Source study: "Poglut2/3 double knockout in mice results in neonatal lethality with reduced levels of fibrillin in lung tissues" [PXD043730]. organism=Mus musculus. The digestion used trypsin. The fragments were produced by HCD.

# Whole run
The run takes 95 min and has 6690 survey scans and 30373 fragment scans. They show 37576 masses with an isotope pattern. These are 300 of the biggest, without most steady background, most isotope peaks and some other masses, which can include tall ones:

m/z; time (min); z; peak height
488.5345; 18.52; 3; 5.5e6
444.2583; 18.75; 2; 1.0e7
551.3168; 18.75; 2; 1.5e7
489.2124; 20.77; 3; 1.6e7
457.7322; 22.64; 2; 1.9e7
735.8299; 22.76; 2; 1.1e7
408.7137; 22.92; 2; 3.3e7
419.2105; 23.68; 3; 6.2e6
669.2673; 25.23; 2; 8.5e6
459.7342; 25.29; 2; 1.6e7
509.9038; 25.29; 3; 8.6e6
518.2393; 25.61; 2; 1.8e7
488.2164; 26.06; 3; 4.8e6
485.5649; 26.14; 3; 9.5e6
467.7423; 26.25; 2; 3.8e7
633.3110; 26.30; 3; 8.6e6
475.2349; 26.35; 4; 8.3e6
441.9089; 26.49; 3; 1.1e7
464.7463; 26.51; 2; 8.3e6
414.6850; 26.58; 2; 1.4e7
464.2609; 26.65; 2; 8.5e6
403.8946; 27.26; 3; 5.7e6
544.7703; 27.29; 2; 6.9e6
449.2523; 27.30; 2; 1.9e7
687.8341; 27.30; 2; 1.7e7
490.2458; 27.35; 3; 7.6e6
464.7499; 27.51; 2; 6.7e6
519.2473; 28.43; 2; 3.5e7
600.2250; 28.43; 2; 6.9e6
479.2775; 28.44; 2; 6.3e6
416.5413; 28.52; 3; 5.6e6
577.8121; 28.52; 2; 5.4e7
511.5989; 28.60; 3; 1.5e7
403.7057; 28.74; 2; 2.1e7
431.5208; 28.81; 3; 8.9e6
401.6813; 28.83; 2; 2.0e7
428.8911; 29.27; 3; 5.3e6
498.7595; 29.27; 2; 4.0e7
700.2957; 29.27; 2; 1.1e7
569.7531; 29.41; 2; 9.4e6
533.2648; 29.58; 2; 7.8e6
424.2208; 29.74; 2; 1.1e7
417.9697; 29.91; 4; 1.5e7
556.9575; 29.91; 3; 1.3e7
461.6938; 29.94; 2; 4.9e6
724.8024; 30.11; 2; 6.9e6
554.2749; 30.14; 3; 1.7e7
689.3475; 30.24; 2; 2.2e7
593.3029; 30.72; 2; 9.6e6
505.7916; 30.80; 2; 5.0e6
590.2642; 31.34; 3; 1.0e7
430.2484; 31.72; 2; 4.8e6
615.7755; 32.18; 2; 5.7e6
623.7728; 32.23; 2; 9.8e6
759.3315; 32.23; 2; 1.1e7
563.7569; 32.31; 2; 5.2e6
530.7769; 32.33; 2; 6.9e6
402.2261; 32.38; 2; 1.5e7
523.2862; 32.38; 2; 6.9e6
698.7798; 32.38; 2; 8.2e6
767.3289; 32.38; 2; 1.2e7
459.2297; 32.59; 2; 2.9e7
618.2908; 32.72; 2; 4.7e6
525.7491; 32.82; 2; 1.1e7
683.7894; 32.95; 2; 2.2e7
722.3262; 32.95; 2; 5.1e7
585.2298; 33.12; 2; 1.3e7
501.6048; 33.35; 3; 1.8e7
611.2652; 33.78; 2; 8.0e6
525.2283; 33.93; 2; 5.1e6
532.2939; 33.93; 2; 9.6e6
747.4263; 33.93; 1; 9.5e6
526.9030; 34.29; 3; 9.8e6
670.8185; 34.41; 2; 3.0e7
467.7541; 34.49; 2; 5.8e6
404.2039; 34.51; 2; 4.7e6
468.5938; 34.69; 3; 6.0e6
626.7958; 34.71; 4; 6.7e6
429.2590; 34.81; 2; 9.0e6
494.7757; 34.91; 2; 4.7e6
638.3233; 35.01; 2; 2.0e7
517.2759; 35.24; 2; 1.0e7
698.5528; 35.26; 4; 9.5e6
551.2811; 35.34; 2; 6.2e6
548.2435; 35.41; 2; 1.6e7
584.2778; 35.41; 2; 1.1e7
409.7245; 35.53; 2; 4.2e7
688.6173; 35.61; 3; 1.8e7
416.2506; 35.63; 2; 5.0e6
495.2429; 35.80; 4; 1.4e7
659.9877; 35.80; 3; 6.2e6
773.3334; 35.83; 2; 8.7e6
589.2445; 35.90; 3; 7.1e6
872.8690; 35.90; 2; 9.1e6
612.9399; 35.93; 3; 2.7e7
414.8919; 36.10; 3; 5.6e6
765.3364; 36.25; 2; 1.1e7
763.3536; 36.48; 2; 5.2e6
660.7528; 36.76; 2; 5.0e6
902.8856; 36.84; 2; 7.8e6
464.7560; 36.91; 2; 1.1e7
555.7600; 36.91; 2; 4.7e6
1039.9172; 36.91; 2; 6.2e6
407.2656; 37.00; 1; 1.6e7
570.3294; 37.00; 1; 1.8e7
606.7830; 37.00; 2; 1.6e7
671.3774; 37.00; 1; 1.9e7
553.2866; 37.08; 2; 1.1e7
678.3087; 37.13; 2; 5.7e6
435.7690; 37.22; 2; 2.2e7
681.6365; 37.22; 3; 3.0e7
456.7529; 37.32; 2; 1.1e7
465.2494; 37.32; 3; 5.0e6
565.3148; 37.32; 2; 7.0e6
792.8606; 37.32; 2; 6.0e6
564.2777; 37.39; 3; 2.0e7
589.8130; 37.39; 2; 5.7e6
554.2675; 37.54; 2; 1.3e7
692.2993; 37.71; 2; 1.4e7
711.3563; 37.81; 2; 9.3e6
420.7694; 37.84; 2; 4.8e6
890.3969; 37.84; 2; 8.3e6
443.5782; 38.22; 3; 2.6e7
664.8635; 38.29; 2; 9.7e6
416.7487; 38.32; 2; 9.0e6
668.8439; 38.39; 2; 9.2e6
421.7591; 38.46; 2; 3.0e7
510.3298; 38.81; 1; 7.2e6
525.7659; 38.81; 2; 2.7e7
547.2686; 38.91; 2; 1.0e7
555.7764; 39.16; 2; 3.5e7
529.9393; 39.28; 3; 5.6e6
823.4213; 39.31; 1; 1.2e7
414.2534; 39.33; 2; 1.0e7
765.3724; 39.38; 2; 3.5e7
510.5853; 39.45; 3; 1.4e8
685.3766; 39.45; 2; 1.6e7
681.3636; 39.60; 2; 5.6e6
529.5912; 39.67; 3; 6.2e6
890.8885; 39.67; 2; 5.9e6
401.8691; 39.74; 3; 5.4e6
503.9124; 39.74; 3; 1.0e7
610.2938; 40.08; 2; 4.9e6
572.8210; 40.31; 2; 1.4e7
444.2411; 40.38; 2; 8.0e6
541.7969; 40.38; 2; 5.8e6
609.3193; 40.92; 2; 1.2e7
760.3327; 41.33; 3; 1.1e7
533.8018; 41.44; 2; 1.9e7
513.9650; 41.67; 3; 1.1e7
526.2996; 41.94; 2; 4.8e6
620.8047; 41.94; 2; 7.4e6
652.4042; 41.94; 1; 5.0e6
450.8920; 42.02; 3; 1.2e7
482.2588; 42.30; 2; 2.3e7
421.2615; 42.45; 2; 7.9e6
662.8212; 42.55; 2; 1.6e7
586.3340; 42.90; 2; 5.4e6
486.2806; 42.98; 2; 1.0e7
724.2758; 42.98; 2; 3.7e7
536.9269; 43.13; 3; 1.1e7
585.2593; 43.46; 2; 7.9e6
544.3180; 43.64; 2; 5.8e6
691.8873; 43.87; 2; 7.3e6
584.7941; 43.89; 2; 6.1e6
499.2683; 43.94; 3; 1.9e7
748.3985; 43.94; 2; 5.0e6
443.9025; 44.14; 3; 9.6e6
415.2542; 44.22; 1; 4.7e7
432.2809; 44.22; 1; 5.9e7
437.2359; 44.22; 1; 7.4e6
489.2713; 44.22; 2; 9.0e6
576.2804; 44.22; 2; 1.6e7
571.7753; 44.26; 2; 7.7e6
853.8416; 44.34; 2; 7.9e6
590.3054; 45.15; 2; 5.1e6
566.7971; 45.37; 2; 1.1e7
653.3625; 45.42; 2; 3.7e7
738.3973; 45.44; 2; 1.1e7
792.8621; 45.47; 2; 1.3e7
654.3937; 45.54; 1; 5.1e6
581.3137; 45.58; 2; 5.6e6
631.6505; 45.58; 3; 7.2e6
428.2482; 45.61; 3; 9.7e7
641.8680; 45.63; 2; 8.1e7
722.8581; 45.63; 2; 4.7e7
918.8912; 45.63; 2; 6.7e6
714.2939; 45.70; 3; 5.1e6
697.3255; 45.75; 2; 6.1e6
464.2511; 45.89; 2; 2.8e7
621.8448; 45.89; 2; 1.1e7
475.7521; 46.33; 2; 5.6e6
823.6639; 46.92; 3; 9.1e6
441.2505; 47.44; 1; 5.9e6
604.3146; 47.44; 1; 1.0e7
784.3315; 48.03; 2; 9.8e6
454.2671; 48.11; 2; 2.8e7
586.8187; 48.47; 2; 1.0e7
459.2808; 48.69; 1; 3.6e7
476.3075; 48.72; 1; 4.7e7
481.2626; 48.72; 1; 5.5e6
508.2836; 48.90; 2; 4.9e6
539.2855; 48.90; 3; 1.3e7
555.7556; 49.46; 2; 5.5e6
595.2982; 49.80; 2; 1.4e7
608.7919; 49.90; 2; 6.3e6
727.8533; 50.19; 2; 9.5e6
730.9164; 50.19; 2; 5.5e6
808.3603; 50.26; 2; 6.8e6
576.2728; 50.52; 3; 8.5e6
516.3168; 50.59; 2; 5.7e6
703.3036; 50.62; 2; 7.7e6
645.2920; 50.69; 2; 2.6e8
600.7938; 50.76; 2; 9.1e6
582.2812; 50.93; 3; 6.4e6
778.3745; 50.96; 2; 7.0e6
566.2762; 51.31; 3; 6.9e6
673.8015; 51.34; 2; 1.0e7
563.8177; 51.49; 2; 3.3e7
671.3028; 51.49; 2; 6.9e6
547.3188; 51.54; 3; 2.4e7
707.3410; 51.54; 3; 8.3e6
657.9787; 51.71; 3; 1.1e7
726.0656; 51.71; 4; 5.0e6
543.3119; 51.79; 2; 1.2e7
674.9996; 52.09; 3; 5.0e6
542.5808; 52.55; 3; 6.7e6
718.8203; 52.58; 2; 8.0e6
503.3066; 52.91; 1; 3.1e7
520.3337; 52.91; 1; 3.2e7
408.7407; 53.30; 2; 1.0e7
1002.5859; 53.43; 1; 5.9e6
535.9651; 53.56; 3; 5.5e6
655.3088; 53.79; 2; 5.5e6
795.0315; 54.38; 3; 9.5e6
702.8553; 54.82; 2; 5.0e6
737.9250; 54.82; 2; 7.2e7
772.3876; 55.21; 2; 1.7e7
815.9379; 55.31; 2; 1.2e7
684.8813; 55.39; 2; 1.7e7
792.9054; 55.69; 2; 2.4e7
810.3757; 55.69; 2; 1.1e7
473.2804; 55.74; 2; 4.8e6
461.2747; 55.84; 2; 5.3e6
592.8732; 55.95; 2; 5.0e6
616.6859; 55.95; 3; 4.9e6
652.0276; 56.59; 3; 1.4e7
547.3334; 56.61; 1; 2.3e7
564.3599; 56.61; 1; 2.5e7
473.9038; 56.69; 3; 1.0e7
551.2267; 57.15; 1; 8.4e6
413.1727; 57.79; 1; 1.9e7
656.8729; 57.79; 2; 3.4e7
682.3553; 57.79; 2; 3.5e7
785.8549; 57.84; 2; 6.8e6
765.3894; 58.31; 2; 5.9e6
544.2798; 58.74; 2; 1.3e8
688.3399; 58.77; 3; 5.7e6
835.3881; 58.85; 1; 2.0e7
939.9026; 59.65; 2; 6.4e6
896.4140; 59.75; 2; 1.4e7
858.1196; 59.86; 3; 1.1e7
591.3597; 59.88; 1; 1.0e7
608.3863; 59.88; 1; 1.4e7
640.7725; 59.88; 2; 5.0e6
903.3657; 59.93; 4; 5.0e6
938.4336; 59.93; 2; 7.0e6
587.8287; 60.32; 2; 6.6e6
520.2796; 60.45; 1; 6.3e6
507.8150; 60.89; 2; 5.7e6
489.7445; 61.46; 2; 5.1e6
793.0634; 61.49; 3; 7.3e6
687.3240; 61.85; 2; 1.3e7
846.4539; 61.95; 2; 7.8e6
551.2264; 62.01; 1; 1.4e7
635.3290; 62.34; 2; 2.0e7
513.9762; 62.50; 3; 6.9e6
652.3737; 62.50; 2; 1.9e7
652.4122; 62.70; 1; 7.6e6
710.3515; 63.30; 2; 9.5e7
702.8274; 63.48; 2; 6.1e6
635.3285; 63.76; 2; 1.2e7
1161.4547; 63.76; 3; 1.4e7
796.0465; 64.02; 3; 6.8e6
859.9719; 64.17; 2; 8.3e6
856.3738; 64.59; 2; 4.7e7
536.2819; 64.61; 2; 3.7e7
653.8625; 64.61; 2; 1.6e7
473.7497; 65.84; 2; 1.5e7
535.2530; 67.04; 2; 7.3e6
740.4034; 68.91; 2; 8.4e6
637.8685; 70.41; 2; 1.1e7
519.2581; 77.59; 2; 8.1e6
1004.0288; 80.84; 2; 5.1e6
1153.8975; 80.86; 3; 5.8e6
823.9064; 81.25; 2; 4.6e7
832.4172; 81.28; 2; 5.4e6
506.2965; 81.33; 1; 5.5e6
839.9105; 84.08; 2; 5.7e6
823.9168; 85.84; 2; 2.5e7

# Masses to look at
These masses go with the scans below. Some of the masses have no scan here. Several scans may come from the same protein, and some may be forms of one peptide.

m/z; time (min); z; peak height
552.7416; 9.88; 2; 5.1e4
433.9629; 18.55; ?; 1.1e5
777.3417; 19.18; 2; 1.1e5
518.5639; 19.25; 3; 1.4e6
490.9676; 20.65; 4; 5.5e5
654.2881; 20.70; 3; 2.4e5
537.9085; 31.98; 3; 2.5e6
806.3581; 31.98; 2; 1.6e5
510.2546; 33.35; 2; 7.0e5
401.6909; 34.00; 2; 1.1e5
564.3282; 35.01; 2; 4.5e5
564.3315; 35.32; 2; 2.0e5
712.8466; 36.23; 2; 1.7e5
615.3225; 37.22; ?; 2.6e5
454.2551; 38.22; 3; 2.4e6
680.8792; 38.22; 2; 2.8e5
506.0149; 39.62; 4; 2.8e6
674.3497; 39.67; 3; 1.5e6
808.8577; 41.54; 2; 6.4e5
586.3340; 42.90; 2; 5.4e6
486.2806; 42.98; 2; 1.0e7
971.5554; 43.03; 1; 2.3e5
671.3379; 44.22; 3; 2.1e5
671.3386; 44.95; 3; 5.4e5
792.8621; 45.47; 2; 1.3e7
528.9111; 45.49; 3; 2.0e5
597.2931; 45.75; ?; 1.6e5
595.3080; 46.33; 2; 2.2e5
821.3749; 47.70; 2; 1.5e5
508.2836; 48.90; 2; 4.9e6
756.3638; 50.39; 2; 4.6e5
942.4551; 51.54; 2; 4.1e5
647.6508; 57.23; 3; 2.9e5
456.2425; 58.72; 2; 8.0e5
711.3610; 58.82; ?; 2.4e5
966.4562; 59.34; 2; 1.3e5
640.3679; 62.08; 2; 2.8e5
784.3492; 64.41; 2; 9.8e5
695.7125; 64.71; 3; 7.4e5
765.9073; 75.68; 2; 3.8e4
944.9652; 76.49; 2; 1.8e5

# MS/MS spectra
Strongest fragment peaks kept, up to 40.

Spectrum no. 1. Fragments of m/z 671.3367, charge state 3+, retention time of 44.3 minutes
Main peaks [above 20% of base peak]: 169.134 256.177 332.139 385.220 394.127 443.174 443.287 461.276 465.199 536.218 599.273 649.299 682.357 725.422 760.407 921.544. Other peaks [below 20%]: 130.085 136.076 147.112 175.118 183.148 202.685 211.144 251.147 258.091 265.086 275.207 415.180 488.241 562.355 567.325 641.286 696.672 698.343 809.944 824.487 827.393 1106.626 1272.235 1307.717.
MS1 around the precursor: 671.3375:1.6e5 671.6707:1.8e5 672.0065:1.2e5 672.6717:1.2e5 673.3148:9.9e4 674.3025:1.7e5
Top candidate: IC[Trioxidation]EVRPC[Carbamidomethyl]GQPVYSSLKK - 0.90
Protein: CCN family member 1 (Ccn1, P18406)
Ions assigned: 921.544 y8; 725.422 y6; 649.299 b5; 536.218 C[Trioxidation]EVR internal; 682.357 y12 2+; 760.407 y13 2+; 385.220 EVR internal; 443.174 PC[Carbamidomethyl]GQ internal; 461.276 y8 2+; 256.177 VR internal; 394.127 b3; 258.091 PC[Carbamidomethyl] internal; 147.112 y1; 1106.626 y10; 824.487 y7; 809.944 y14 2+; 265.086 b2; 136.076 Y immonium; 275.207 y2; 562.355 y5; 130.085 y1-NH3

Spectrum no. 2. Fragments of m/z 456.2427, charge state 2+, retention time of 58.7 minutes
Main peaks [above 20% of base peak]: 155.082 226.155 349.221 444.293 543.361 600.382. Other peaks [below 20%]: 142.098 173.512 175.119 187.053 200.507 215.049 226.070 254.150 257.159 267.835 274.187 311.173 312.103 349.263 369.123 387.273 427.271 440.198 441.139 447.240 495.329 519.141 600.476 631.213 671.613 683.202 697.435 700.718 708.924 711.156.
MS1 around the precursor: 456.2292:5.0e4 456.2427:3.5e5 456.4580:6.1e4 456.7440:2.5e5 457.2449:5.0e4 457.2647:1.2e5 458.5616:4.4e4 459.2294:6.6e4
Top candidate: C[Pyro-carbamidomethyl]APGVGLVR - 0.75
Protein: CCN family member 1 (Ccn1, P18406), if the peptide is right
Ions assigned: 444.293 y4; 600.382 y6; 349.221 y7 2+; 155.082 PG internal; 543.361 y5; 369.123 b4; 175.119 y1; 312.103 b3; 697.435 y7; 254.150 PGV internal; 274.187 y2; 187.053 a2; 387.273 y3; 257.159 y2-NH3; 447.240 prec-H2O 2+; 215.049 b2; 427.271 y4-NH3; 311.173 PGVG internal

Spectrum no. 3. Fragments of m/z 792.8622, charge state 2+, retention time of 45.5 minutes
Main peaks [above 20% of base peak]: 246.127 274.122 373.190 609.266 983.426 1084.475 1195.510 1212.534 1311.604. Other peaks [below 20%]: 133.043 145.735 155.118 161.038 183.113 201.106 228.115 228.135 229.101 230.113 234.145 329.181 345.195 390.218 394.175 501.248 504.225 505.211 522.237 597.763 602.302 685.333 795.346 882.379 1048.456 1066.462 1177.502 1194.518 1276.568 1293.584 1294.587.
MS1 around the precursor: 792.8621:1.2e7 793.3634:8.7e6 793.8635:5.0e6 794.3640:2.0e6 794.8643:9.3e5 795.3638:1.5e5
Top candidate: C[Carbamidomethyl]IVQTTSWSQC[Carbamidomethyl]SK - 0.99
Protein: CCN family member 1 (Ccn1, P18406)
Ions assigned: 246.127 a2; 274.122 b2; 1084.475 y9; 1311.604 y11; 609.266 y5; 983.426 y8; 1212.534 y10; 1195.510 y10-NH3; 373.190 b3; 882.379 y7; 795.346 y6; 394.175 y3; 1194.518 y10-H2O; 522.237 y4; 345.195 a3; 501.248 b4; 228.135 VQ internal; 133.043 a1; 1294.587 y11-NH3; 1293.584 y11-H2O; 597.763 y10-H2O 2+; 234.145 y2; 505.211 y4-NH3; 1066.462 y9-H2O; 602.302 b5; 504.225 y4-H2O; 329.181 VQT internal; 685.333 b6-H2O; 230.113 QT internal

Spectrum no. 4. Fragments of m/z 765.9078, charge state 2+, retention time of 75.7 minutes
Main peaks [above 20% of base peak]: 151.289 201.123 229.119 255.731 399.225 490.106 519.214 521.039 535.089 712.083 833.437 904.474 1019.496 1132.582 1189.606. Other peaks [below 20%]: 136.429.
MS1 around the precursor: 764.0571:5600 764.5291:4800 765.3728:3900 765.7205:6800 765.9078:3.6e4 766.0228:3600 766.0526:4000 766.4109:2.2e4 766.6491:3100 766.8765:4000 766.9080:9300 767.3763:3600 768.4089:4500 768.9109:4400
Top candidate: DLLGLDASEVELTR - 0.90
Protein: CCN family member 1 (Ccn1, P18406)
Ions assigned: 1019.496 y9; 1189.606 y11; 201.123 a2; 229.119 b2; 833.437 y7; 904.474 y8; 399.225 b4; 1132.582 y10

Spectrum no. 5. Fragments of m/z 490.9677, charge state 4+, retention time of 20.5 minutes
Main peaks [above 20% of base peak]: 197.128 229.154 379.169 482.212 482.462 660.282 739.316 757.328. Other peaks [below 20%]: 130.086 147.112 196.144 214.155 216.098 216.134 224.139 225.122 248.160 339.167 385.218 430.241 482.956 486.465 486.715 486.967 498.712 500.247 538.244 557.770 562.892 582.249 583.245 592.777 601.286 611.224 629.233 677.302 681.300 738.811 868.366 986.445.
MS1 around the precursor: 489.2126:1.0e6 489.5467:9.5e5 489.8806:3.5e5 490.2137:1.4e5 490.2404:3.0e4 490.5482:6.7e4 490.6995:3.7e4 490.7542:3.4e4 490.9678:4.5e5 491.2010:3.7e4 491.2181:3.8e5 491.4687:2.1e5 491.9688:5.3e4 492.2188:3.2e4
Top candidate: QLNEDC[Carbamidomethyl]SKTQPC[Carbamidomethyl]DHTK - 0.99
Protein: CCN family member 1 (Ccn1, P18406)
Ions assigned: 757.328 y6; 379.169 y6 2+; 739.316 y6-H2O; 660.282 y5; 500.247 y4; 216.134 SK internal; 738.811 y12 2+; 986.445 y8; 214.155 a2; 486.967 prec-NH3 4+ isotope; 248.160 y2; 582.249 b5-H2O; 868.366 y7-NH3; 486.465 prec-H2O 4+; 224.139 b2-H2O; 385.218 y3; 225.122 b2-NH3; 339.167 b3-NH3; 681.300 y11 2+; 486.715 prec-NH3 4+; 147.112 y1; 601.286 y10 2+; 130.086 y1-NH3; 611.224 PC[Carbamidomethyl]DHT internal; 592.777 y10-NH3 2+; 557.770 y9 2+

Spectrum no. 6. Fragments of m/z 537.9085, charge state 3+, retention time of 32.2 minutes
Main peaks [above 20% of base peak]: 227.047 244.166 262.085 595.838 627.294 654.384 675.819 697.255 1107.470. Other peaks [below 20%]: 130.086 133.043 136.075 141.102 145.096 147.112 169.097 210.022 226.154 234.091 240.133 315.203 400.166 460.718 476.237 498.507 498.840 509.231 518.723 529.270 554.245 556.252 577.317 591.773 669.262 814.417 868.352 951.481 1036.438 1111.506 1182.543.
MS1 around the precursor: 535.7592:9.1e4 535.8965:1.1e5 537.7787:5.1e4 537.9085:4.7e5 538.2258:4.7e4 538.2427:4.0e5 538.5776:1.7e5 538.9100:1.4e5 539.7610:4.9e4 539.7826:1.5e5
Top candidate: TC[Carbamidomethyl]PAAC[Carbamidomethyl]HC[Carbamidomethyl]PLEAPK - 0.99
Protein: CCN family member 1 (Ccn1, P18406)
Ions assigned: 675.819 y12 2+; 244.166 y2; 262.085 b2; 654.384 y6; 627.294 y11 2+; 697.255 PAAC[Carbamidomethyl]HC[Carbamidomethyl] internal; 315.203 y3; 234.091 a2; 591.773 y10 2+; 814.417 y7; 141.102 PA-CO internal; 951.481 y8; 169.097 PA internal; 240.133 PAA internal; 147.112 y1; 226.154 y2-H2O; 1111.506 y9; 556.252 y9 2+; 130.086 y1-NH3; 133.043 C(cam) immonium; 400.166 C[Carbamidomethyl]PAA internal; 1182.543 y10; 476.237 y8 2+

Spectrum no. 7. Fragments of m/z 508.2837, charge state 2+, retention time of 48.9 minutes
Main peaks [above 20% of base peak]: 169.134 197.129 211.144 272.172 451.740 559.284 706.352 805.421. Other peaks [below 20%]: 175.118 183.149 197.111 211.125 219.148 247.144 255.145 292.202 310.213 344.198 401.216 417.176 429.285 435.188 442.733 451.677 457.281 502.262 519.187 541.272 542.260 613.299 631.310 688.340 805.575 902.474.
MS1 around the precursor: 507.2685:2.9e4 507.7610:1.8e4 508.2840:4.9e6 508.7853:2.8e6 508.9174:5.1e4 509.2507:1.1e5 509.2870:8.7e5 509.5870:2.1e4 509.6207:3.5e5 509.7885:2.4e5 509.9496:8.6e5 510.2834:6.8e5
Top candidate: LPVFGTEPR - 0.99
Protein: CCN family member 1 (Ccn1, P18406)
Ions assigned: 706.352 y6; 805.421 y7; 169.134 PV-CO internal; 559.284 y5; 272.172 y2; 197.129 PV internal; 451.740 y8 2+; 211.144 b2; 902.474 y8; 183.149 a2; 310.213 b3; 255.145 y2-NH3; 502.262 y4; 344.198 PVF internal; 175.118 y1; 457.281 b4; 429.285 a4; 401.216 y3; 688.340 y6-H2O; 219.148 VF-CO internal; 631.310 PVFGTE internal; 442.733 y8-H2O 2+; 542.260 y5-NH3; 292.202 b3-H2O; 435.188 FGTE internal; 541.272 y5-H2O; 247.144 VF internal

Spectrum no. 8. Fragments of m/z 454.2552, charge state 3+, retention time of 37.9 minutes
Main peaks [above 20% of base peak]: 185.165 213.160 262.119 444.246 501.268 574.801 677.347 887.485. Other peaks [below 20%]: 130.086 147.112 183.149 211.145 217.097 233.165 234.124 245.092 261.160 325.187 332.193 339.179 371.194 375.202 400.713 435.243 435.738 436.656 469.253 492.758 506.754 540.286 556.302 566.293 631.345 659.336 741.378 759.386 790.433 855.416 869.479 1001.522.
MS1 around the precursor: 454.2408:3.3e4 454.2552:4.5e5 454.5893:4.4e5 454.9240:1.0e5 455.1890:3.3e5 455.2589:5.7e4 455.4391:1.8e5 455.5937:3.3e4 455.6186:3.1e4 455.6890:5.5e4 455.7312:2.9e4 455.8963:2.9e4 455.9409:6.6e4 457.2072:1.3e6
Top candidate: VLFNPLHAHGQK - 0.99
Protein: CCN family member 1 (Ccn1, P18406)
Ions assigned: 185.165 a2; 444.246 y8 2+; 887.485 y8; 677.347 y6; 574.801 y10 2+; 262.119 FN internal; 213.160 b2; 501.268 y9 2+; 540.286 y5; 469.253 y4; 233.165 LF-CO internal; 332.193 y3; 790.433 y7; 339.179 y6 2+; 492.758 y9-NH3 2+; 147.112 y1; 183.149 PL-CO internal; 631.345 y11 2+; 261.160 LF internal; 435.738 y8-NH3 2+; 130.086 y1-NH3; 566.293 y10-NH3 2+; 1001.522 y9; 234.124 FN-CO internal; 556.302 PLHAH internal; 211.145 PL internal; 325.187 NPL internal; 375.202 LFN internal

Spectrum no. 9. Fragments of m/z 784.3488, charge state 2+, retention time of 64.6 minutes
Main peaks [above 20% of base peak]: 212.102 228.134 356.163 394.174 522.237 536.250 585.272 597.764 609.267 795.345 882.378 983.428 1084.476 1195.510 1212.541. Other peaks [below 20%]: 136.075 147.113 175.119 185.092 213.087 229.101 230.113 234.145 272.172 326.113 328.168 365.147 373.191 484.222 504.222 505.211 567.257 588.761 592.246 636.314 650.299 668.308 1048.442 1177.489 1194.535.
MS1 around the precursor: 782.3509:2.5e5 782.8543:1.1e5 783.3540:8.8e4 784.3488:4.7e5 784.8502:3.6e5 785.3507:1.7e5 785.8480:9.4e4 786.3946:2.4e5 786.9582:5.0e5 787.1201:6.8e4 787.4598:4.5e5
Compared with scan 3, the neutral mass is about 17.03 Da lighter. Recurring here: that scan's y3, y4, y5, y6, y7, y8, y9 and y10. Shifted by that mass: that scan's b3 to 356.163, b4 to 484.222, b5 to 585.272.
Top candidate: C[Pyro-carbamidomethyl]IVQTTSWSQC[Carbamidomethyl]SK - 0.70
Protein: CCN family member 1 (Ccn1, P18406), if the peptide is right
Ions assigned: 882.378 y7; 1084.476 y9; 609.267 y5; 983.428 y8; 795.345 y6; 356.163 b3; 394.174 y3; 228.134 VQ internal; 597.764 y10-H2O 2+; 585.272 b5; 1195.510 y10-NH3; 212.102 QT-H2O internal; 1212.541 y10; 522.237 y4; 234.145 y2; 567.257 b5-H2O; 230.113 QT internal; 668.308 b6-H2O; 328.168 a3; 484.222 b4; 147.113 y1; 592.246 y5-NH3; 1194.535 y10-H2O; 504.222 y4-H2O; 505.211 y4-NH3; 229.101 a2

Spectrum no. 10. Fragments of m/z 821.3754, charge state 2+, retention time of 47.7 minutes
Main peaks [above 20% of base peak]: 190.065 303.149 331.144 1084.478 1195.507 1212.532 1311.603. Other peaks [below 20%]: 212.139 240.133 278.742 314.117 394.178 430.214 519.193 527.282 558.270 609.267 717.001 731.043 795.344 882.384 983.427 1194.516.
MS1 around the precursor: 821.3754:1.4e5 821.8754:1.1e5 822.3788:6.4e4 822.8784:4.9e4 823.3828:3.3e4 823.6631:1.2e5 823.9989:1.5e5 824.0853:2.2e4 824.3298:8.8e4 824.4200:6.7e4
Against scan 3, this peptide measures about 57.03 Da heavier. The peaks in common include scan 3's y3, y5, y6, y7, y8, y9, y10 and y11. Moved by the same mass: scan 3's b2 to 331.144, b3 to 430.214, b4 to 558.270.
Top candidate: [Carbamidomethyl]-C[Carbamidomethyl]IVQTTSWSQC[Carbamidomethyl]SK - 0.70
Protein: CCN family member 1 (Ccn1, P18406), if the peptide is right
Ions assigned: 303.149 a2; 331.144 b2; 1311.603 y11; 1084.478 y9; 1212.532 y10; 190.065 a1; 1195.507 y10-NH3; 882.384 y7; 430.214 b3; 983.427 y8; 609.267 y5; 1194.516 y10-H2O; 795.344 y6; 394.178 y3; 558.270 b4

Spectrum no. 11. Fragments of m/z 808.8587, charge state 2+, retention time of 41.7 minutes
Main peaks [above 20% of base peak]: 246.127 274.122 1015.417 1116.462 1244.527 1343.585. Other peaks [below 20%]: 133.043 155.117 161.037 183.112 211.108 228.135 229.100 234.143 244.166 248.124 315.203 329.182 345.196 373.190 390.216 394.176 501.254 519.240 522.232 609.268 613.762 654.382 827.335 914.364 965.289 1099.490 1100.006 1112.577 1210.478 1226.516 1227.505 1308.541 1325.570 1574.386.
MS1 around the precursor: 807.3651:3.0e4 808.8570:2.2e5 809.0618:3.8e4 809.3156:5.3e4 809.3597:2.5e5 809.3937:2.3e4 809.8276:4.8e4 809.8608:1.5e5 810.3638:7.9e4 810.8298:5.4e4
Compared with scan 3, this peptide measures about 31.99 Da heavier. Shared peaks include scan 3's b2, b3, b4, y2, y3, y4 and y5. Moved by the same mass: scan 3's y6 to 827.335, y7 to 914.364, y8 to 1015.417, y9 to 1116.462, y10 to 1244.527.
Top candidate: C[Carbamidomethyl]IVQTTSW[Dioxidation]SQC[Carbamidomethyl]SK - 0.90
Protein: CCN family member 1 (Ccn1, P18406)
Ions assigned: 246.127 a2; 274.122 b2; 1116.462 y9; 1343.585 y11; 1015.417 y8; 1244.527 y10; 914.364 y7; 1227.505 y10-NH3; 373.190 b3; 394.176 y3; 133.043 a1; 609.268 y5; 827.335 y6; 228.135 VQ internal; 234.143 y2; 345.196 a3; 522.232 y4; 1226.516 y10-H2O; 329.182 VQT internal; 613.762 y10-H2O 2+; 1325.570 y11-H2O; 501.254 b4

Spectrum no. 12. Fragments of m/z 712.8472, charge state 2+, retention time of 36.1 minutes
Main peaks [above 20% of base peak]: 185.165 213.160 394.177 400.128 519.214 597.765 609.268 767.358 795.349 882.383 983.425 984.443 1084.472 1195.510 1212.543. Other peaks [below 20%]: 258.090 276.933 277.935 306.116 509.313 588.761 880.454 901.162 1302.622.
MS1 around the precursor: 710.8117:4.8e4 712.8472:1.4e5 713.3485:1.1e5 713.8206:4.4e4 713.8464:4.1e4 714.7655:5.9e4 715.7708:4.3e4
Compared with scan 3, the neutral mass is about 160.03 Da lighter. Shared peaks include that scan's y3, y5, y6, y7, y8, y9 and y10. Shifted by that mass: that scan's b3 to 213.160 (b2 here).
Top candidate: IVQTTSWSQC[Carbamidomethyl]SK - 0.99
Protein: CCN family member 1 (Ccn1, P18406)
Ions assigned: 185.165 a2; 1084.472 y9; 882.383 y7; 597.765 y10-H2O 2+; 983.425 y8; 609.268 y5; 795.349 y6; 1212.543 y10; 213.160 b2; 394.177 y3; 1195.510 y10-NH3

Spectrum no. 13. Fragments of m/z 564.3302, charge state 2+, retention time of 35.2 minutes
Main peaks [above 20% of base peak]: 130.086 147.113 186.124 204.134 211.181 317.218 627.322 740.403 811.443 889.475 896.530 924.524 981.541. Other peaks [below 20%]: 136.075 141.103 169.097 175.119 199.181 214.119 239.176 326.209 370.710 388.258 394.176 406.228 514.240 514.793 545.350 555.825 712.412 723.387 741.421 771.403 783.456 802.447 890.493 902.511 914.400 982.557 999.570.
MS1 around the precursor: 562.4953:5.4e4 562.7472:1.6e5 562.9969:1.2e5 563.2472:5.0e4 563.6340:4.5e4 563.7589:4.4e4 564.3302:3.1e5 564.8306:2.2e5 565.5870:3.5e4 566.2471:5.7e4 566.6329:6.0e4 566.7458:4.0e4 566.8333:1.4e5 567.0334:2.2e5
Top candidate: RNNELIAIGK - 0.99
Protein: CCN family member 1 (Ccn1, P18406)
Ions assigned: 811.443 b7; 204.134 y2; 186.124 y2-H2O; 924.524 b8; 740.403 b6; 896.530 a8; 627.322 b5; 317.218 y3; 147.113 y1; 981.541 b9; 130.086 y1-NH3; 370.710 b6 2+; 388.258 y4; 555.825 prec-NH3 2+; 712.412 a6; 514.240 b4; 406.228 b7 2+; 723.387 b6-NH3

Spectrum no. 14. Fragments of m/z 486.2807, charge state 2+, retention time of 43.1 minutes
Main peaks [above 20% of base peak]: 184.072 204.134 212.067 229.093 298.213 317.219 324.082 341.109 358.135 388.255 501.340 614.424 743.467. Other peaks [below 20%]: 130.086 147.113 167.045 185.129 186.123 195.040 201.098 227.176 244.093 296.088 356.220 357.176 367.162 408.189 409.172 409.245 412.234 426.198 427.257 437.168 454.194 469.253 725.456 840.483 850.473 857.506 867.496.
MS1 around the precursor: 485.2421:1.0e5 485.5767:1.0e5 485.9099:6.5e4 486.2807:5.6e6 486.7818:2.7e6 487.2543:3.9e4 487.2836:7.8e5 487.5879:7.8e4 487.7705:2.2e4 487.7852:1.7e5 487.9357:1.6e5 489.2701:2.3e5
Against scan 13, the neutral mass is about 156.10 Da lighter. Shared peaks include scan 13's y1, y2, y3 and y4. Moved by the same mass: that scan's b4 to 358.135 (b3 here).
Top candidate: NNELIAIGK - 0.99
Protein: CCN family member 1 (Ccn1, P18406)
Ions assigned: 388.255 y4; 204.134 y2; 501.340 y5; 614.424 y6; 317.219 y3; 229.093 b2; 743.467 y7; 212.067 b2-NH3; 341.109 b3-NH3; 358.135 b3; 298.213 LIA internal; 186.123 y2-H2O; 147.113 y1; 427.257 ELIA internal; 725.456 y7-H2O; 454.194 b4-NH3; 857.506 y8; 130.086 y1-NH3; 244.093 NE internal; 840.483 y8-NH3; 357.176 NEL internal; 227.176 LI internal; 201.098 a2; 356.220 ELI internal; 185.129 IA internal

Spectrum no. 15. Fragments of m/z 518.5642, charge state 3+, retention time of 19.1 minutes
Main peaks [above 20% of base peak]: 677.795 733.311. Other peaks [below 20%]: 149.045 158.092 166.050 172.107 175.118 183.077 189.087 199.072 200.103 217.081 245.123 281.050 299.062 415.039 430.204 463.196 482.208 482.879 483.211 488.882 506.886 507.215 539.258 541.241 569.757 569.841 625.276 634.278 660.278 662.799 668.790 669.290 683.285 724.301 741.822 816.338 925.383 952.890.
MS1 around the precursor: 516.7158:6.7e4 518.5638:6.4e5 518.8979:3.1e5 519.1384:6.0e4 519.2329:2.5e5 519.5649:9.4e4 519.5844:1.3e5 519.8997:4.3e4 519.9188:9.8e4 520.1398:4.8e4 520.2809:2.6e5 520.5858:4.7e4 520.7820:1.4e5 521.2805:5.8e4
Top candidate: AQSEGRPC[Carbamidomethyl]EYNSR - 0.99
Protein: CCN family member 1 (Ccn1, P18406)
Ions assigned: 677.795 y11 2+; 733.311 y12-NH3 2+; 569.757 y9 2+; 183.077 b2-NH3; 200.103 b2; 634.278 y10 2+; 925.383 y7; 539.258 y4; 669.290 y11-H2O 2+ isotope; 668.790 y11-H2O 2+; 541.241 y8 2+; 430.204 SEGR internal; 175.118 y1; 625.276 y10-H2O 2+; 189.087 SE-CO internal; 463.196 y7 2+; 172.107 a2; 741.822 y12 2+; 158.092 y1-NH3; 199.072 SE-H2O internal; 245.123 y2-NH3; 217.081 SE internal

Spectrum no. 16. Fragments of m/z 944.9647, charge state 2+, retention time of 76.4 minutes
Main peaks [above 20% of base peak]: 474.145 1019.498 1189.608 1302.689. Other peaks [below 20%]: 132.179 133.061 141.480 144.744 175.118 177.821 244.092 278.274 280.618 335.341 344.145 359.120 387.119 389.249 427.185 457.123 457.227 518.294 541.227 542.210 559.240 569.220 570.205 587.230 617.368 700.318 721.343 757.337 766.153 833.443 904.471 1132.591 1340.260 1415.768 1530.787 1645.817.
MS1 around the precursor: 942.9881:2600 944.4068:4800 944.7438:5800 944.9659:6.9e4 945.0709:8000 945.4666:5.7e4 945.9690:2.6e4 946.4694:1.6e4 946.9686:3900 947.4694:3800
Compared with scan 4, the neutral mass is about 358.11 Da heavier. The peaks in common include scan 4's y7, y8, y9, y10 and y11. Moved by the same mass: scan 4's b2 to 587.230 (b5 here), b4 to 757.337 (b7 here).
Top candidate: DQDDLLGLDASEVELTR - 0.99
Protein: CCN family member 1 (Ccn1, P18406)
Ions assigned: 1189.608 y11; 1302.689 y12; 1019.498 y9; 474.145 b4; 904.471 y8; 587.230 b5; 1132.591 y10; 244.092 b2; 833.443 y7; 359.120 b3; 1645.817 y15; 457.123 b4-NH3; 344.145 DDL internal; 1415.768 y13; 518.294 y4; 617.368 y5; 570.205 b5-NH3; 757.337 b7; 700.318 b6; 389.249 y3; 569.220 b5-H2O; 1530.787 y14; 457.227 DDLL internal; 175.118 y1

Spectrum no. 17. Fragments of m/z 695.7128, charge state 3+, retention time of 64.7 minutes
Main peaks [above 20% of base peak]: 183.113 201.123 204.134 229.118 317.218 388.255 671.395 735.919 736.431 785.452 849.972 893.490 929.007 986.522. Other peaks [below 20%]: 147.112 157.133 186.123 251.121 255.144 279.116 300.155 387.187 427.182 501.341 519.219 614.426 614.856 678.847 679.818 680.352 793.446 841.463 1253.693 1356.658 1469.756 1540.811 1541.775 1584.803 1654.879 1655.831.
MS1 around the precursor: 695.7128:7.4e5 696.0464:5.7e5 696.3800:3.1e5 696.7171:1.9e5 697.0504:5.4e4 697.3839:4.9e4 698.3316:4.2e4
Against scan 13, this peptide measures about 957.47 Da heavier. Recurring here: scan 13's y1, y2, y3 and y4.
Top candidate: LDASEVELTRNNELIAIGK - 0.99
Protein: CCN family member 1 (Ccn1, P18406)
Ions assigned: 229.118 b2; 929.007 y17 2+; 986.522 y18 2+; 893.490 y16 2+; 785.452 y14 2+; 204.134 y2; 201.123 a2; 735.919 y13 2+; 388.255 y4; 317.218 y3; 849.972 y15 2+; 671.395 y12 2+; 300.155 b3; 614.856 y11 2+; 501.341 y5; 147.112 y1; 186.123 y2-H2O; 841.463 y15-NH3 2+; 614.426 y6; 387.187 b4

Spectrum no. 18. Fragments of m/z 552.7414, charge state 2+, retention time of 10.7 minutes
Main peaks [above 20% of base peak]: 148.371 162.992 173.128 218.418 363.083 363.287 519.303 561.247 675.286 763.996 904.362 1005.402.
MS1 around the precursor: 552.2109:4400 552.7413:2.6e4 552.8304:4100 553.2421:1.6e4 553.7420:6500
Top candidate: VTNDNPEC[Carbamidomethyl]R - 0.99
Protein: CCN family member 1 (Ccn1, P18406)
Ions assigned: 904.362 y7; 561.247 y4; 1005.402 y8; 675.286 y5; 173.128 a2

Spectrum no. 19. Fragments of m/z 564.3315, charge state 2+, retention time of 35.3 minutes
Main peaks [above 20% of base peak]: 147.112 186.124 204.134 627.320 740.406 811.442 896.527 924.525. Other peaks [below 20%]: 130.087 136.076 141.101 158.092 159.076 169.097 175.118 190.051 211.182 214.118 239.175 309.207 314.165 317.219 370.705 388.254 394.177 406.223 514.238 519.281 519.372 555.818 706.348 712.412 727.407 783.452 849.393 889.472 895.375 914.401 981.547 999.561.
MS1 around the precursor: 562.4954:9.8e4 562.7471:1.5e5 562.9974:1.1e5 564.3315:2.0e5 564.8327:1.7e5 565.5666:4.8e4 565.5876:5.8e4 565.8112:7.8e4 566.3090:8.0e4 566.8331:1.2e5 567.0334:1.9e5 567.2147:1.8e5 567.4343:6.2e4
Same precursor as scan 13 and at about the same time. The peaks in common include that scan's b7, b7 2+, b8, b9, y1, y2, y3 and y4.
Top candidate: RNNELIAIGK - 0.99
Protein: CCN family member 1 (Ccn1, P18406)
Ions assigned: 811.442 b7; 204.134 y2; 186.124 y2-H2O; 924.525 b8; 740.406 b6; 896.527 a8; 627.320 b5; 147.112 y1; 712.412 a6; 317.219 y3; 514.238 b4; 783.452 a7; 370.705 b6 2+; 981.547 b9; 130.087 y1-NH3; 388.254 y4; 555.818 prec-NH3 2+; 406.223 b7 2+; 314.165 b5 2+

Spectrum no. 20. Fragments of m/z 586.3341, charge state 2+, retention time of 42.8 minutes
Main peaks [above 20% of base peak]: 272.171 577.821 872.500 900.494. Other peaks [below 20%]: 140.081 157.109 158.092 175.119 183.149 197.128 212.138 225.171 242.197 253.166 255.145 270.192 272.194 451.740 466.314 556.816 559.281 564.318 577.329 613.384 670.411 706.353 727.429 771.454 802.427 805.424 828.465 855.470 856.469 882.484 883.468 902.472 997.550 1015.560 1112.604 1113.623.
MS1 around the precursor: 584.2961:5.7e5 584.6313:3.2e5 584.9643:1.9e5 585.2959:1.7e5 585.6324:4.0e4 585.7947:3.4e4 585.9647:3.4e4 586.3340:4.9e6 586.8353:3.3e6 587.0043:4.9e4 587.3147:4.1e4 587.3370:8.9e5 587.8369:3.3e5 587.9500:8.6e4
Against scan 7, this peptide measures about 156.10 Da heavier. Recurring here: that scan's y1, y2, y5, y6, y7, y8 and y8 2+. Shifted by that mass: that scan's b3 to 466.314 (b4 here), b4 to 613.384 (b5 here).
Top candidate: RLPVFGTEPR - 0.99
Protein: CCN family member 1 (Ccn1, P18406)
Ions assigned: 272.171 y2; 900.494 b8; 872.500 a8; 577.821 prec-NH3 2+; 902.472 y8; 255.145 y2-NH3; 175.119 y1; 1015.560 y9; 157.109 y1-H2O; 270.192 b2; 883.468 b8-NH3; 577.329 prec-H2O 2+; 771.454 b7; 242.197 a2; 706.353 y6; 997.550 b9; 451.740 y8 2+; 253.166 b2-NH3; 466.314 b4; 158.092 y1-NH3; 882.484 b8-H2O; 559.281 y5; 613.384 b5; 197.128 PV internal; 805.424 y7; 670.411 b6

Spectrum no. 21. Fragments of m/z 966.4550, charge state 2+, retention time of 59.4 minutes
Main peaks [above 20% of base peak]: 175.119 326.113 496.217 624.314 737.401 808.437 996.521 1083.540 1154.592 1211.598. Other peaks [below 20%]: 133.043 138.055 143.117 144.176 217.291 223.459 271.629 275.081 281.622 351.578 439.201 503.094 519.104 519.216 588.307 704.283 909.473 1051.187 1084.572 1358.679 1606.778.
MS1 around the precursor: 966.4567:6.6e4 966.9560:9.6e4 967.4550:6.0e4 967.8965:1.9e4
Top candidate: GLEC[Carbamidomethyl]NFGASSTALKGIC[Trioxidation]R - 0.90
Protein: CCN family member 1 (Ccn1, P18406)
Ions assigned: 326.113 y2; 624.314 y5; 175.119 y1; 496.217 y4; 1211.598 y12; 1083.540 y10; 737.401 y6; 996.521 y9; 808.437 y7; 1154.592 y11; 275.081 C[Carbamidomethyl]N internal; 1606.778 b16; 1358.679 y13; 909.473 y8; 704.283 b6-NH3; 439.201 y3; 143.117 a2; 133.043 C(cam) immonium

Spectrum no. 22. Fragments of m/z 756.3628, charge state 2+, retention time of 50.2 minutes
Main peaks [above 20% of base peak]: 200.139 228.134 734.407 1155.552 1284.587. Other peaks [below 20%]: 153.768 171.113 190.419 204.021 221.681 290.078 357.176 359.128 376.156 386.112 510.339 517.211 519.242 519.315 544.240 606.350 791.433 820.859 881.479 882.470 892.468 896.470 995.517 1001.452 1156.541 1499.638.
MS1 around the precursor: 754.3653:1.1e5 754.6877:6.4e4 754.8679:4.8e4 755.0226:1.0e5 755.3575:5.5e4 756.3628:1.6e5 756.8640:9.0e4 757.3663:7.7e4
Top candidate: [Carbamidomethyl]-GLEC[Carbamidomethyl]NFGASSTALK - 0.70
Protein: CCN family member 1 (Ccn1, P18406), if the peptide is right
Ions assigned: 200.139 a2; 734.407 y8; 1284.587 y12; 1155.552 y11; 228.134 b2; 881.479 y9; 995.517 y10; 606.350 y6; 519.315 y5; 357.176 b3; 517.211 b4; 290.078 EC[Carbamidomethyl] internal

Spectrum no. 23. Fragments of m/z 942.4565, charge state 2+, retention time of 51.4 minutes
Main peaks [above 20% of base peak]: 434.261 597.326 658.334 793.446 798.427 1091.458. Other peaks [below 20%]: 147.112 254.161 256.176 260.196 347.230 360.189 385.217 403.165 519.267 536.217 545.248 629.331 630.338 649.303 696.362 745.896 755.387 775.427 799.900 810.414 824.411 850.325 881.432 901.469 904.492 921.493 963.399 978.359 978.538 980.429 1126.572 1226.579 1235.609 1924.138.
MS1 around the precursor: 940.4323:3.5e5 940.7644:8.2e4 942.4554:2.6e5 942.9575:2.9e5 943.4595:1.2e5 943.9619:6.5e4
Relative to scan 1, the neutral mass is about 128.09 Da lighter. Recurring here: that scan's y1. Moved by the same mass: that scan's y5 to 434.261 (y4 here), y6 to 597.326 (y5 here), y8 to 793.446 (y7 here), y10 to 978.538 (y9 here).
Top candidate: IC[Carbamidomethyl]EVRPC[Trioxidation]GQPVYSSLK - 0.90
Protein: CCN family member 1 (Ccn1, P18406)
Ions assigned: 658.334 b5; 793.446 y7; 597.326 y5; 1091.458 b9; 434.261 y4; 978.538 y9; 1226.579 y11; 963.399 b8; 347.230 y3; 630.338 a5; 385.217 EVR internal; 256.176 VR internal; 260.196 y2; 254.161 RP internal; 147.112 y1; 545.248 C[Carbamidomethyl]EVR internal; 921.493 y8; 403.165 b3; 904.492 y8-NH3; 775.427 y7-H2O; 755.387 b6; 360.189 PVY internal

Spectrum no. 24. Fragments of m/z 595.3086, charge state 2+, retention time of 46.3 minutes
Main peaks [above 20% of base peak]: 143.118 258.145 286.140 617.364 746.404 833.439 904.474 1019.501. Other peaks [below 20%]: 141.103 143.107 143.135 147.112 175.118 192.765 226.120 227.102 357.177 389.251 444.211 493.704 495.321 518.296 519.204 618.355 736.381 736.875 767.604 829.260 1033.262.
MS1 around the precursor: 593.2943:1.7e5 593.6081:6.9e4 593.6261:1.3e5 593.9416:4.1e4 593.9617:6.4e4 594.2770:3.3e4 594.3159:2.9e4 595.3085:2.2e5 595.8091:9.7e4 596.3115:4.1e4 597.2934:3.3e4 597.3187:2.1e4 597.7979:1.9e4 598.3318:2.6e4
Against scan 4, this peptide measures about 341.20 Da lighter. Recurring here: scan 4's y7, y8 and y9.
Top candidate: GLDASEVELTR - 0.99
Protein: CCN family member 1 (Ccn1, P18406)
Ions assigned: 143.118 a2; 904.474 y8; 1019.501 y9; 286.140 b3; 833.439 y7; 617.364 y5; 746.404 y6; 258.145 a3; 175.118 y1; 357.177 b4; 518.296 y4; 389.251 y3; 444.211 b5

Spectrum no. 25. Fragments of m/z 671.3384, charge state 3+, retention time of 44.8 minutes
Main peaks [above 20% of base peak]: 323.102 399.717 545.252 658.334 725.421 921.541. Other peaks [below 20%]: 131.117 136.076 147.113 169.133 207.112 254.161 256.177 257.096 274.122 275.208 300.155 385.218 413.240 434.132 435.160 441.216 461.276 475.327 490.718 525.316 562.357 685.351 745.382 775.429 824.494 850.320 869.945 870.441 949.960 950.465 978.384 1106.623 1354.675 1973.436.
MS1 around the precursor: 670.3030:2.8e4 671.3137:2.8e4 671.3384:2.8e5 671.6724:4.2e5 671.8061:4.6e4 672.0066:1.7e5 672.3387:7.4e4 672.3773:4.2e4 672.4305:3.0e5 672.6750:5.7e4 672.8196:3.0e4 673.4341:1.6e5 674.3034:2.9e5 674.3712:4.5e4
Same precursor as scan 1. A modification may sit on another residue here, which would move the fragments between the two sites. The peaks in common include scan 1's y1, y2, y5, y6, y7, y8, y8 2+ and y10.
Top candidate: IC[Carbamidomethyl]EVRPC[Trioxidation]GQPVYSSLKK - 0.85
Protein: CCN family member 1 (Ccn1, P18406)
Ions assigned: 921.541 y8; 658.334 b5; 545.252 C[Carbamidomethyl]EVR internal; 725.421 y6; 385.218 EVR internal; 950.465 y16 2+ isotope; 434.132 PC[Trioxidation]GQ internal; 274.122 b2; 1354.675 y12; 562.357 y5; 949.960 y16 2+; 461.276 y8 2+; 870.441 y15 2+ isotope; 869.945 y15 2+; 254.161 RP internal; 1106.623 y10; 256.177 VR internal; 275.208 y2; 136.076 Y immonium; 475.327 y4; 147.113 y1; 824.494 y7

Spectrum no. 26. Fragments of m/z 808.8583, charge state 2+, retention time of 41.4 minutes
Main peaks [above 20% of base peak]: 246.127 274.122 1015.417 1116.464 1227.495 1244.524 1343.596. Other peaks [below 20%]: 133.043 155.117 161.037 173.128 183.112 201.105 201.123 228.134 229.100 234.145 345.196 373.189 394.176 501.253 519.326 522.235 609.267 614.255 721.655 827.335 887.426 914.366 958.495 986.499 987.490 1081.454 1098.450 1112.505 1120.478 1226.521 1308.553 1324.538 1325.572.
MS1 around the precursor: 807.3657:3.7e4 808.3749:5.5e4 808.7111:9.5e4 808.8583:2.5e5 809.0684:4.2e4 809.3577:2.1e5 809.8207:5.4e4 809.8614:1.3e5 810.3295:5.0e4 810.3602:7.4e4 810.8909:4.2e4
The same precursor as scan 11 and at about the same time. Recurring here: that scan's y4, y5, y6, y7, y8, y9, y10 and y11.
Top candidate: C[Carbamidomethyl]IVQTTSW[Dioxidation]SQC[Carbamidomethyl]SK - 0.90
Protein: CCN family member 1 (Ccn1, P18406)
Ions assigned: 246.127 a2; 274.122 b2; 1116.464 y9; 1343.596 y11; 1244.524 y10; 1015.417 y8; 1227.495 y10-NH3; 373.189 b3; 914.366 y7; 394.176 y3; 609.267 y5; 228.134 VQ internal; 1226.521 y10-H2O; 133.043 a1; 1098.450 y9-H2O; 234.145 y2; 345.196 a3; 501.253 b4; 1325.572 y11-H2O; 827.335 y6; 522.235 y4; 614.255 y10-NH3 2+

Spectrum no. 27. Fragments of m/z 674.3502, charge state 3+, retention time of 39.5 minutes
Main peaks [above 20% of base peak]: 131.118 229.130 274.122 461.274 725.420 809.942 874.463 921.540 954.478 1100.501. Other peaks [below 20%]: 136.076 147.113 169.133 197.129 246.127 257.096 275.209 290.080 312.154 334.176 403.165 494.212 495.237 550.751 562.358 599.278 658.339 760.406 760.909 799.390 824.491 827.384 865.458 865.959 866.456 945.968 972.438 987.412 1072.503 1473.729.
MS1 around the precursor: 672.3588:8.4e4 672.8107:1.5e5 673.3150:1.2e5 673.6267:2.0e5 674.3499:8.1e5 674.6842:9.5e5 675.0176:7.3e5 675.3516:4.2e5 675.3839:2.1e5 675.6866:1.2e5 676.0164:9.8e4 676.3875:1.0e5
Against scan 25, the neutral mass is about 9.04 Da heavier. Recurring here: scan 25's b5, y1, y2, y5, y6, y7, y8 and y8 2+. Shifted by that mass, divided by the ion's charge: scan 25's y15 2+ to 874.463, y16 2+ to 954.478.
Top candidate: IC[Carbamidomethyl]EVRPC[Carbamidomethyl]GQPVYSSLKK - 0.99
Protein: CCN family member 1 (Ccn1, P18406)
Ions assigned: 954.478 y16 2+; 874.463 y15 2+; 921.540 y8; 725.420 y6; 1100.501 b9; 461.274 y8 2+; 274.122 b2; 809.942 y14 2+; 945.968 y16-NH3 2+; 246.127 a2; 169.133 PV-CO internal; 562.358 y5; 550.751 b9 2+; 275.209 y2; 866.456 y15-H2O 2+ 2nd isotope; 136.076 Y immonium; 197.129 PV internal; 824.491 y7; 760.909 y13 2+ isotope; 1072.503 a9; 147.113 y1; 865.959 y15-H2O 2+ isotope; 403.165 b3; 760.406 y13 2+; 865.458 y15-H2O 2+; 599.278 b10 2+; 658.339 b5; 290.080 C[Carbamidomethyl]E internal; 972.438 b8

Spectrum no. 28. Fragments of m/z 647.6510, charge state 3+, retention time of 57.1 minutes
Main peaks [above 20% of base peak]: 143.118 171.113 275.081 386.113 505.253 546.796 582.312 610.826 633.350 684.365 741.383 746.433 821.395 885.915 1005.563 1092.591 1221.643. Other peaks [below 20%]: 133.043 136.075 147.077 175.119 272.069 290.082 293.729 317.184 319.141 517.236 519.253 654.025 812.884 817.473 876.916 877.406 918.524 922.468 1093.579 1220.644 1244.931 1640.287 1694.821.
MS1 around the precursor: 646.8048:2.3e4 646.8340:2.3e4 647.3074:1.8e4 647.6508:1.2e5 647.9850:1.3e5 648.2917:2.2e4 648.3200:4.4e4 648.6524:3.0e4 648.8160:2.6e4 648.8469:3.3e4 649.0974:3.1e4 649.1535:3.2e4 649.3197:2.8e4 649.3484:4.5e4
Against scan 21, the neutral mass is about 9.04 Da heavier. Shared peaks include scan 21's y1. Moved by the same mass: that scan's y4 to 505.253, y5 to 633.350, y6 to 746.433, y7 to 817.473, y8 to 918.524.
Top candidate: GLEC[Carbamidomethyl]NFGASSTALKGIC[Carbamidomethyl]R - 0.99
Protein: CCN family member 1 (Ccn1, P18406)
Ions assigned: 610.826 y12 2+; 143.118 a2; 505.253 y4; 684.365 y13 2+; 741.383 y14 2+; 821.395 y15 2+; 546.796 y10 2+; 171.113 b2; 633.350 y5; 885.915 y16 2+; 746.433 y6; 1092.591 y10; 582.312 y11 2+; 1005.563 y9; 1221.643 y12 isotope; 275.081 C[Carbamidomethyl]N internal; 133.043 C(cam) immonium; 817.473 y7; 1220.644 y12; 290.082 EC[Carbamidomethyl] internal; 812.884 y15-NH3 2+; 877.406 y16-NH3 2+; 876.916 y16-H2O 2+; 272.069 EC[Carbamidomethyl]-H2O internal; 175.119 y1; 918.524 y8; 319.141 NFG internal; 317.184 y5 2+

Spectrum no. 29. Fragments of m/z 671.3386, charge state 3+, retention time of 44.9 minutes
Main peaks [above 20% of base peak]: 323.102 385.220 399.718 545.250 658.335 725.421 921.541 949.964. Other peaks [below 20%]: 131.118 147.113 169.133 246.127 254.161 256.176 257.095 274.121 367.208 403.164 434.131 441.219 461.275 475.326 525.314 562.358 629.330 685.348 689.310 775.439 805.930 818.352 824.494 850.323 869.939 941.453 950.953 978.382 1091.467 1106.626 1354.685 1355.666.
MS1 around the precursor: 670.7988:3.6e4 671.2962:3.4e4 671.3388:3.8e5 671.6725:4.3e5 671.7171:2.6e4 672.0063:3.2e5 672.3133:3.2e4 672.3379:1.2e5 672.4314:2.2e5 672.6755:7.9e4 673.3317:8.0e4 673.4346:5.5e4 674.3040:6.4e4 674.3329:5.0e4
The same precursor as scan 25 and at about the same time. The peaks in common include that scan's y6, y7, y8, y8 2+, y10, y12, y15 2+ and y16 2+.
Top candidate: IC[Carbamidomethyl]EVRPC[Trioxidation]GQPVYSSLKK - 0.85
Protein: CCN family member 1 (Ccn1, P18406)
Ions assigned: 921.541 y8; 658.335 b5; 545.250 C[Carbamidomethyl]EVR internal; 725.421 y6; 385.220 EVR internal; 949.964 y16 2+; 274.121 b2; 434.131 PC[Trioxidation]GQ internal; 562.358 y5; 461.275 y8 2+; 1354.685 y12; 869.939 y15 2+; 1106.626 y10; 256.176 VR internal; 254.161 RP internal; 941.453 y16-NH3 2+; 403.164 b3; 246.127 a2; 475.326 y4; 367.208 EVR-H2O internal; 1091.467 b9; 147.113 y1; 824.494 y7

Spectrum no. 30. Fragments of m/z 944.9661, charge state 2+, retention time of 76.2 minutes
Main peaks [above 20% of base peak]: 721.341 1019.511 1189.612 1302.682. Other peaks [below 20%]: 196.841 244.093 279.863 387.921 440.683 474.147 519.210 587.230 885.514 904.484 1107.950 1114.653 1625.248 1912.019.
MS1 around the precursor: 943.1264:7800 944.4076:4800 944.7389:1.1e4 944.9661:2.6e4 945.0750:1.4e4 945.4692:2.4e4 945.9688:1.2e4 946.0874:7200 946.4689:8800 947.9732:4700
Same precursor as scan 16 and at about the same time. The peaks in common include scan 16's b2, b4, b5, y8, y9, y11 and y12.
Top candidate: DQDDLLGLDASEVELTR - 0.90
Protein: CCN family member 1 (Ccn1, P18406)
Ions assigned: 1189.612 y11; 1302.682 y12; 1019.511 y9; 587.230 b5; 244.093 b2; 904.484 y8; 474.147 b4

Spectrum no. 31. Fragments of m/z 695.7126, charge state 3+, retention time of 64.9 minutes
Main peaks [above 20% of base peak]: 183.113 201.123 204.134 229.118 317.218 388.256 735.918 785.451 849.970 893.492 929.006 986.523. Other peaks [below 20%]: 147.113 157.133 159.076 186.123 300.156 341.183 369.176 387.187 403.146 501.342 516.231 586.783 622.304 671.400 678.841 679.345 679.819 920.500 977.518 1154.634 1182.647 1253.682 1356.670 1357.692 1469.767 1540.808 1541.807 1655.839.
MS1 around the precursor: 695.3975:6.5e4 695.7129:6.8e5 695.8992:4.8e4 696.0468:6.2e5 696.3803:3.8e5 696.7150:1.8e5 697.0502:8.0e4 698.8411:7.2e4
Same precursor as scan 17 and at about the same time. Shared peaks include that scan's y5, y12 2+, y13 2+, y14 2+, y15 2+, y16 2+, y17 2+ and y18 2+.
Top candidate: LDASEVELTRNNELIAIGK - 0.99
Protein: CCN family member 1 (Ccn1, P18406)
Ions assigned: 229.118 b2; 929.006 y17 2+; 204.134 y2; 201.123 a2; 986.523 y18 2+; 785.451 y14 2+; 893.492 y16 2+; 735.918 y13 2+; 388.256 y4; 849.970 y15 2+; 317.218 y3; 300.156 b3; 671.400 y12 2+; 501.342 y5; 387.187 b4; 403.146 DASE internal; 159.076 AS internal; 147.113 y1; 516.231 b5; 977.518 y18-H2O 2+; 369.176 b4-H2O; 186.123 y2-H2O; 920.500 y17-NH3 2+

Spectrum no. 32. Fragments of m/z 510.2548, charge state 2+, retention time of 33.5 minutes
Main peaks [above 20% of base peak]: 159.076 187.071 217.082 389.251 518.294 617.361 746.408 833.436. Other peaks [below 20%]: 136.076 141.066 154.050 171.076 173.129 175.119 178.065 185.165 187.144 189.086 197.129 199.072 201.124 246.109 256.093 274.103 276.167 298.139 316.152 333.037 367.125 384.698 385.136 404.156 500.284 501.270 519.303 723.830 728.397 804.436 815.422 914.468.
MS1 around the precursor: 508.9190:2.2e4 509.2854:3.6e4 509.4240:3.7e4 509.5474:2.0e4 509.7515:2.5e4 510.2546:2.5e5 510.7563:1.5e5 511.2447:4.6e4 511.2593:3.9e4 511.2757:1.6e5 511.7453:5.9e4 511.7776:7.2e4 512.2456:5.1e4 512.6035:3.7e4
Compared with scan 24, the neutral mass is about 170.11 Da lighter. The peaks in common include that scan's y1, y3, y4, y5, y6 and y7. Moved by the same mass: scan 24's b4 to 187.071 (b2 here), b5 to 274.103 (b3 here).
Top candidate: DASEVELTR - 0.99
Protein: CCN family member 1 (Ccn1, P18406)
Ions assigned: 617.361 y5; 833.436 y7; 518.294 y4; 159.076 a2; 187.071 b2; 746.408 y6; 389.251 y3; 217.082 SE internal; 175.119 y1; 256.093 b3-H2O; 189.086 SE-CO internal; 276.167 y2; 385.136 b4-H2O; 274.103 b3; 728.397 y6-H2O; 199.072 SE-H2O internal; 815.422 y7-H2O; 500.284 y4-H2O; 316.152 SEV internal; 298.139 SEV-H2O internal; 501.270 y4-NH3; 246.109 a3

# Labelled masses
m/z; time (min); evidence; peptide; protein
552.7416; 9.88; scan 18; VTNDNPEC[Carbamidomethyl]R; Ccn1
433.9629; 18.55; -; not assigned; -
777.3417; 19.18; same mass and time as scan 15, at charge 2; AQSEGRPC[Carbamidomethyl]EYNSR; Ccn1
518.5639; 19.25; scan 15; AQSEGRPC[Carbamidomethyl]EYNSR; Ccn1
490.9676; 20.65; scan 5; QLNEDC[Carbamidomethyl]SKTQPC[Carbamidomethyl]DHTK; Ccn1
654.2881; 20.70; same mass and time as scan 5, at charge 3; QLNEDC[Carbamidomethyl]SKTQPC[Carbamidomethyl]DHTK; Ccn1
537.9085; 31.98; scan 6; TC[Carbamidomethyl]PAAC[Carbamidomethyl]HC[Carbamidomethyl]PLEAPK; Ccn1
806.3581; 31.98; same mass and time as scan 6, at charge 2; TC[Carbamidomethyl]PAAC[Carbamidomethyl]HC[Carbamidomethyl]PLEAPK; Ccn1
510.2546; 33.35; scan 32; DASEVELTR; Ccn1
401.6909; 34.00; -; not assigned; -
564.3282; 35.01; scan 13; RNNELIAIGK; Ccn1
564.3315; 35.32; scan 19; RNNELIAIGK; Ccn1
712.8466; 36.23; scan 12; IVQTTSWSQC[Carbamidomethyl]SK; Ccn1
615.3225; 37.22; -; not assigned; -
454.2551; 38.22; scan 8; VLFNPLHAHGQK; Ccn1
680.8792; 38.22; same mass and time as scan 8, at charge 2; VLFNPLHAHGQK; Ccn1
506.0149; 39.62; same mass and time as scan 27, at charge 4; IC[Carbamidomethyl]EVRPC[Carbamidomethyl]GQPVYSSLKK; Ccn1
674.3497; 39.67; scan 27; IC[Carbamidomethyl]EVRPC[Carbamidomethyl]GQPVYSSLKK; Ccn1
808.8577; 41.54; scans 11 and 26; C[Carbamidomethyl]IVQTTSW[Dioxidation]SQC[Carbamidomethyl]SK; Ccn1
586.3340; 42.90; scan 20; RLPVFGTEPR; Ccn1
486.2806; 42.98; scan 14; NNELIAIGK; Ccn1
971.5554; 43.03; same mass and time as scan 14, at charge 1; NNELIAIGK; Ccn1
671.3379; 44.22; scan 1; IC[Trioxidation]EVRPC[Carbamidomethyl]GQPVYSSLKK; Ccn1
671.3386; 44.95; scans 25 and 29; IC[Carbamidomethyl]EVRPC[Trioxidation]GQPVYSSLKK; Ccn1
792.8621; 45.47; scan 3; C[Carbamidomethyl]IVQTTSWSQC[Carbamidomethyl]SK; Ccn1
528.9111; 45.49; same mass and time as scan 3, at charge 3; C[Carbamidomethyl]IVQTTSWSQC[Carbamidomethyl]SK; Ccn1
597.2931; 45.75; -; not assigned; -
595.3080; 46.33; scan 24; GLDASEVELTR; Ccn1
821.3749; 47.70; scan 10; [Carbamidomethyl]-C[Carbamidomethyl]IVQTTSWSQC[Carbamidomethyl]SK (uncertain); Ccn1, if the peptide is right
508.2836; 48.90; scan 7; LPVFGTEPR; Ccn1
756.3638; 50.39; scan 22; [Carbamidomethyl]-GLEC[Carbamidomethyl]NFGASSTALK (uncertain); Ccn1, if the peptide is right
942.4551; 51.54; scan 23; IC[Carbamidomethyl]EVRPC[Trioxidation]GQPVYSSLK; Ccn1
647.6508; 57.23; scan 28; GLEC[Carbamidomethyl]NFGASSTALKGIC[Carbamidomethyl]R; Ccn1
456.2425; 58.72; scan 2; C[Pyro-carbamidomethyl]APGVGLVR (uncertain); Ccn1, if the peptide is right
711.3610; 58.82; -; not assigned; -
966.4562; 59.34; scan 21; GLEC[Carbamidomethyl]NFGASSTALKGIC[Trioxidation]R; Ccn1
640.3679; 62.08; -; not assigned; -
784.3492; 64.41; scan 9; C[Pyro-carbamidomethyl]IVQTTSWSQC[Carbamidomethyl]SK (uncertain); Ccn1, if the peptide is right
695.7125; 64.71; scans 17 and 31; LDASEVELTRNNELIAIGK; Ccn1
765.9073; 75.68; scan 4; DLLGLDASEVELTR; Ccn1
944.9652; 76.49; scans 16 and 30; DQDDLLGLDASEVELTR; Ccn1

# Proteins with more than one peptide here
- Scans 1, 3, 4, 5, 6, 7, 8, 11, 12, 13, 14, 15, 16, 17, 18, 19, 20, 21, 23, 24, 25, 26, 27, 28, 29, 30, 31 and 32: 19 peptides of CCN family member 1 (Ccn1, P18406). These scans cover residues 25-38, 59-105, 174-199, 205-239, 249-257 and 264-280 of its 379 residues. Scans 2, 9, 10 and 22 may belong here too.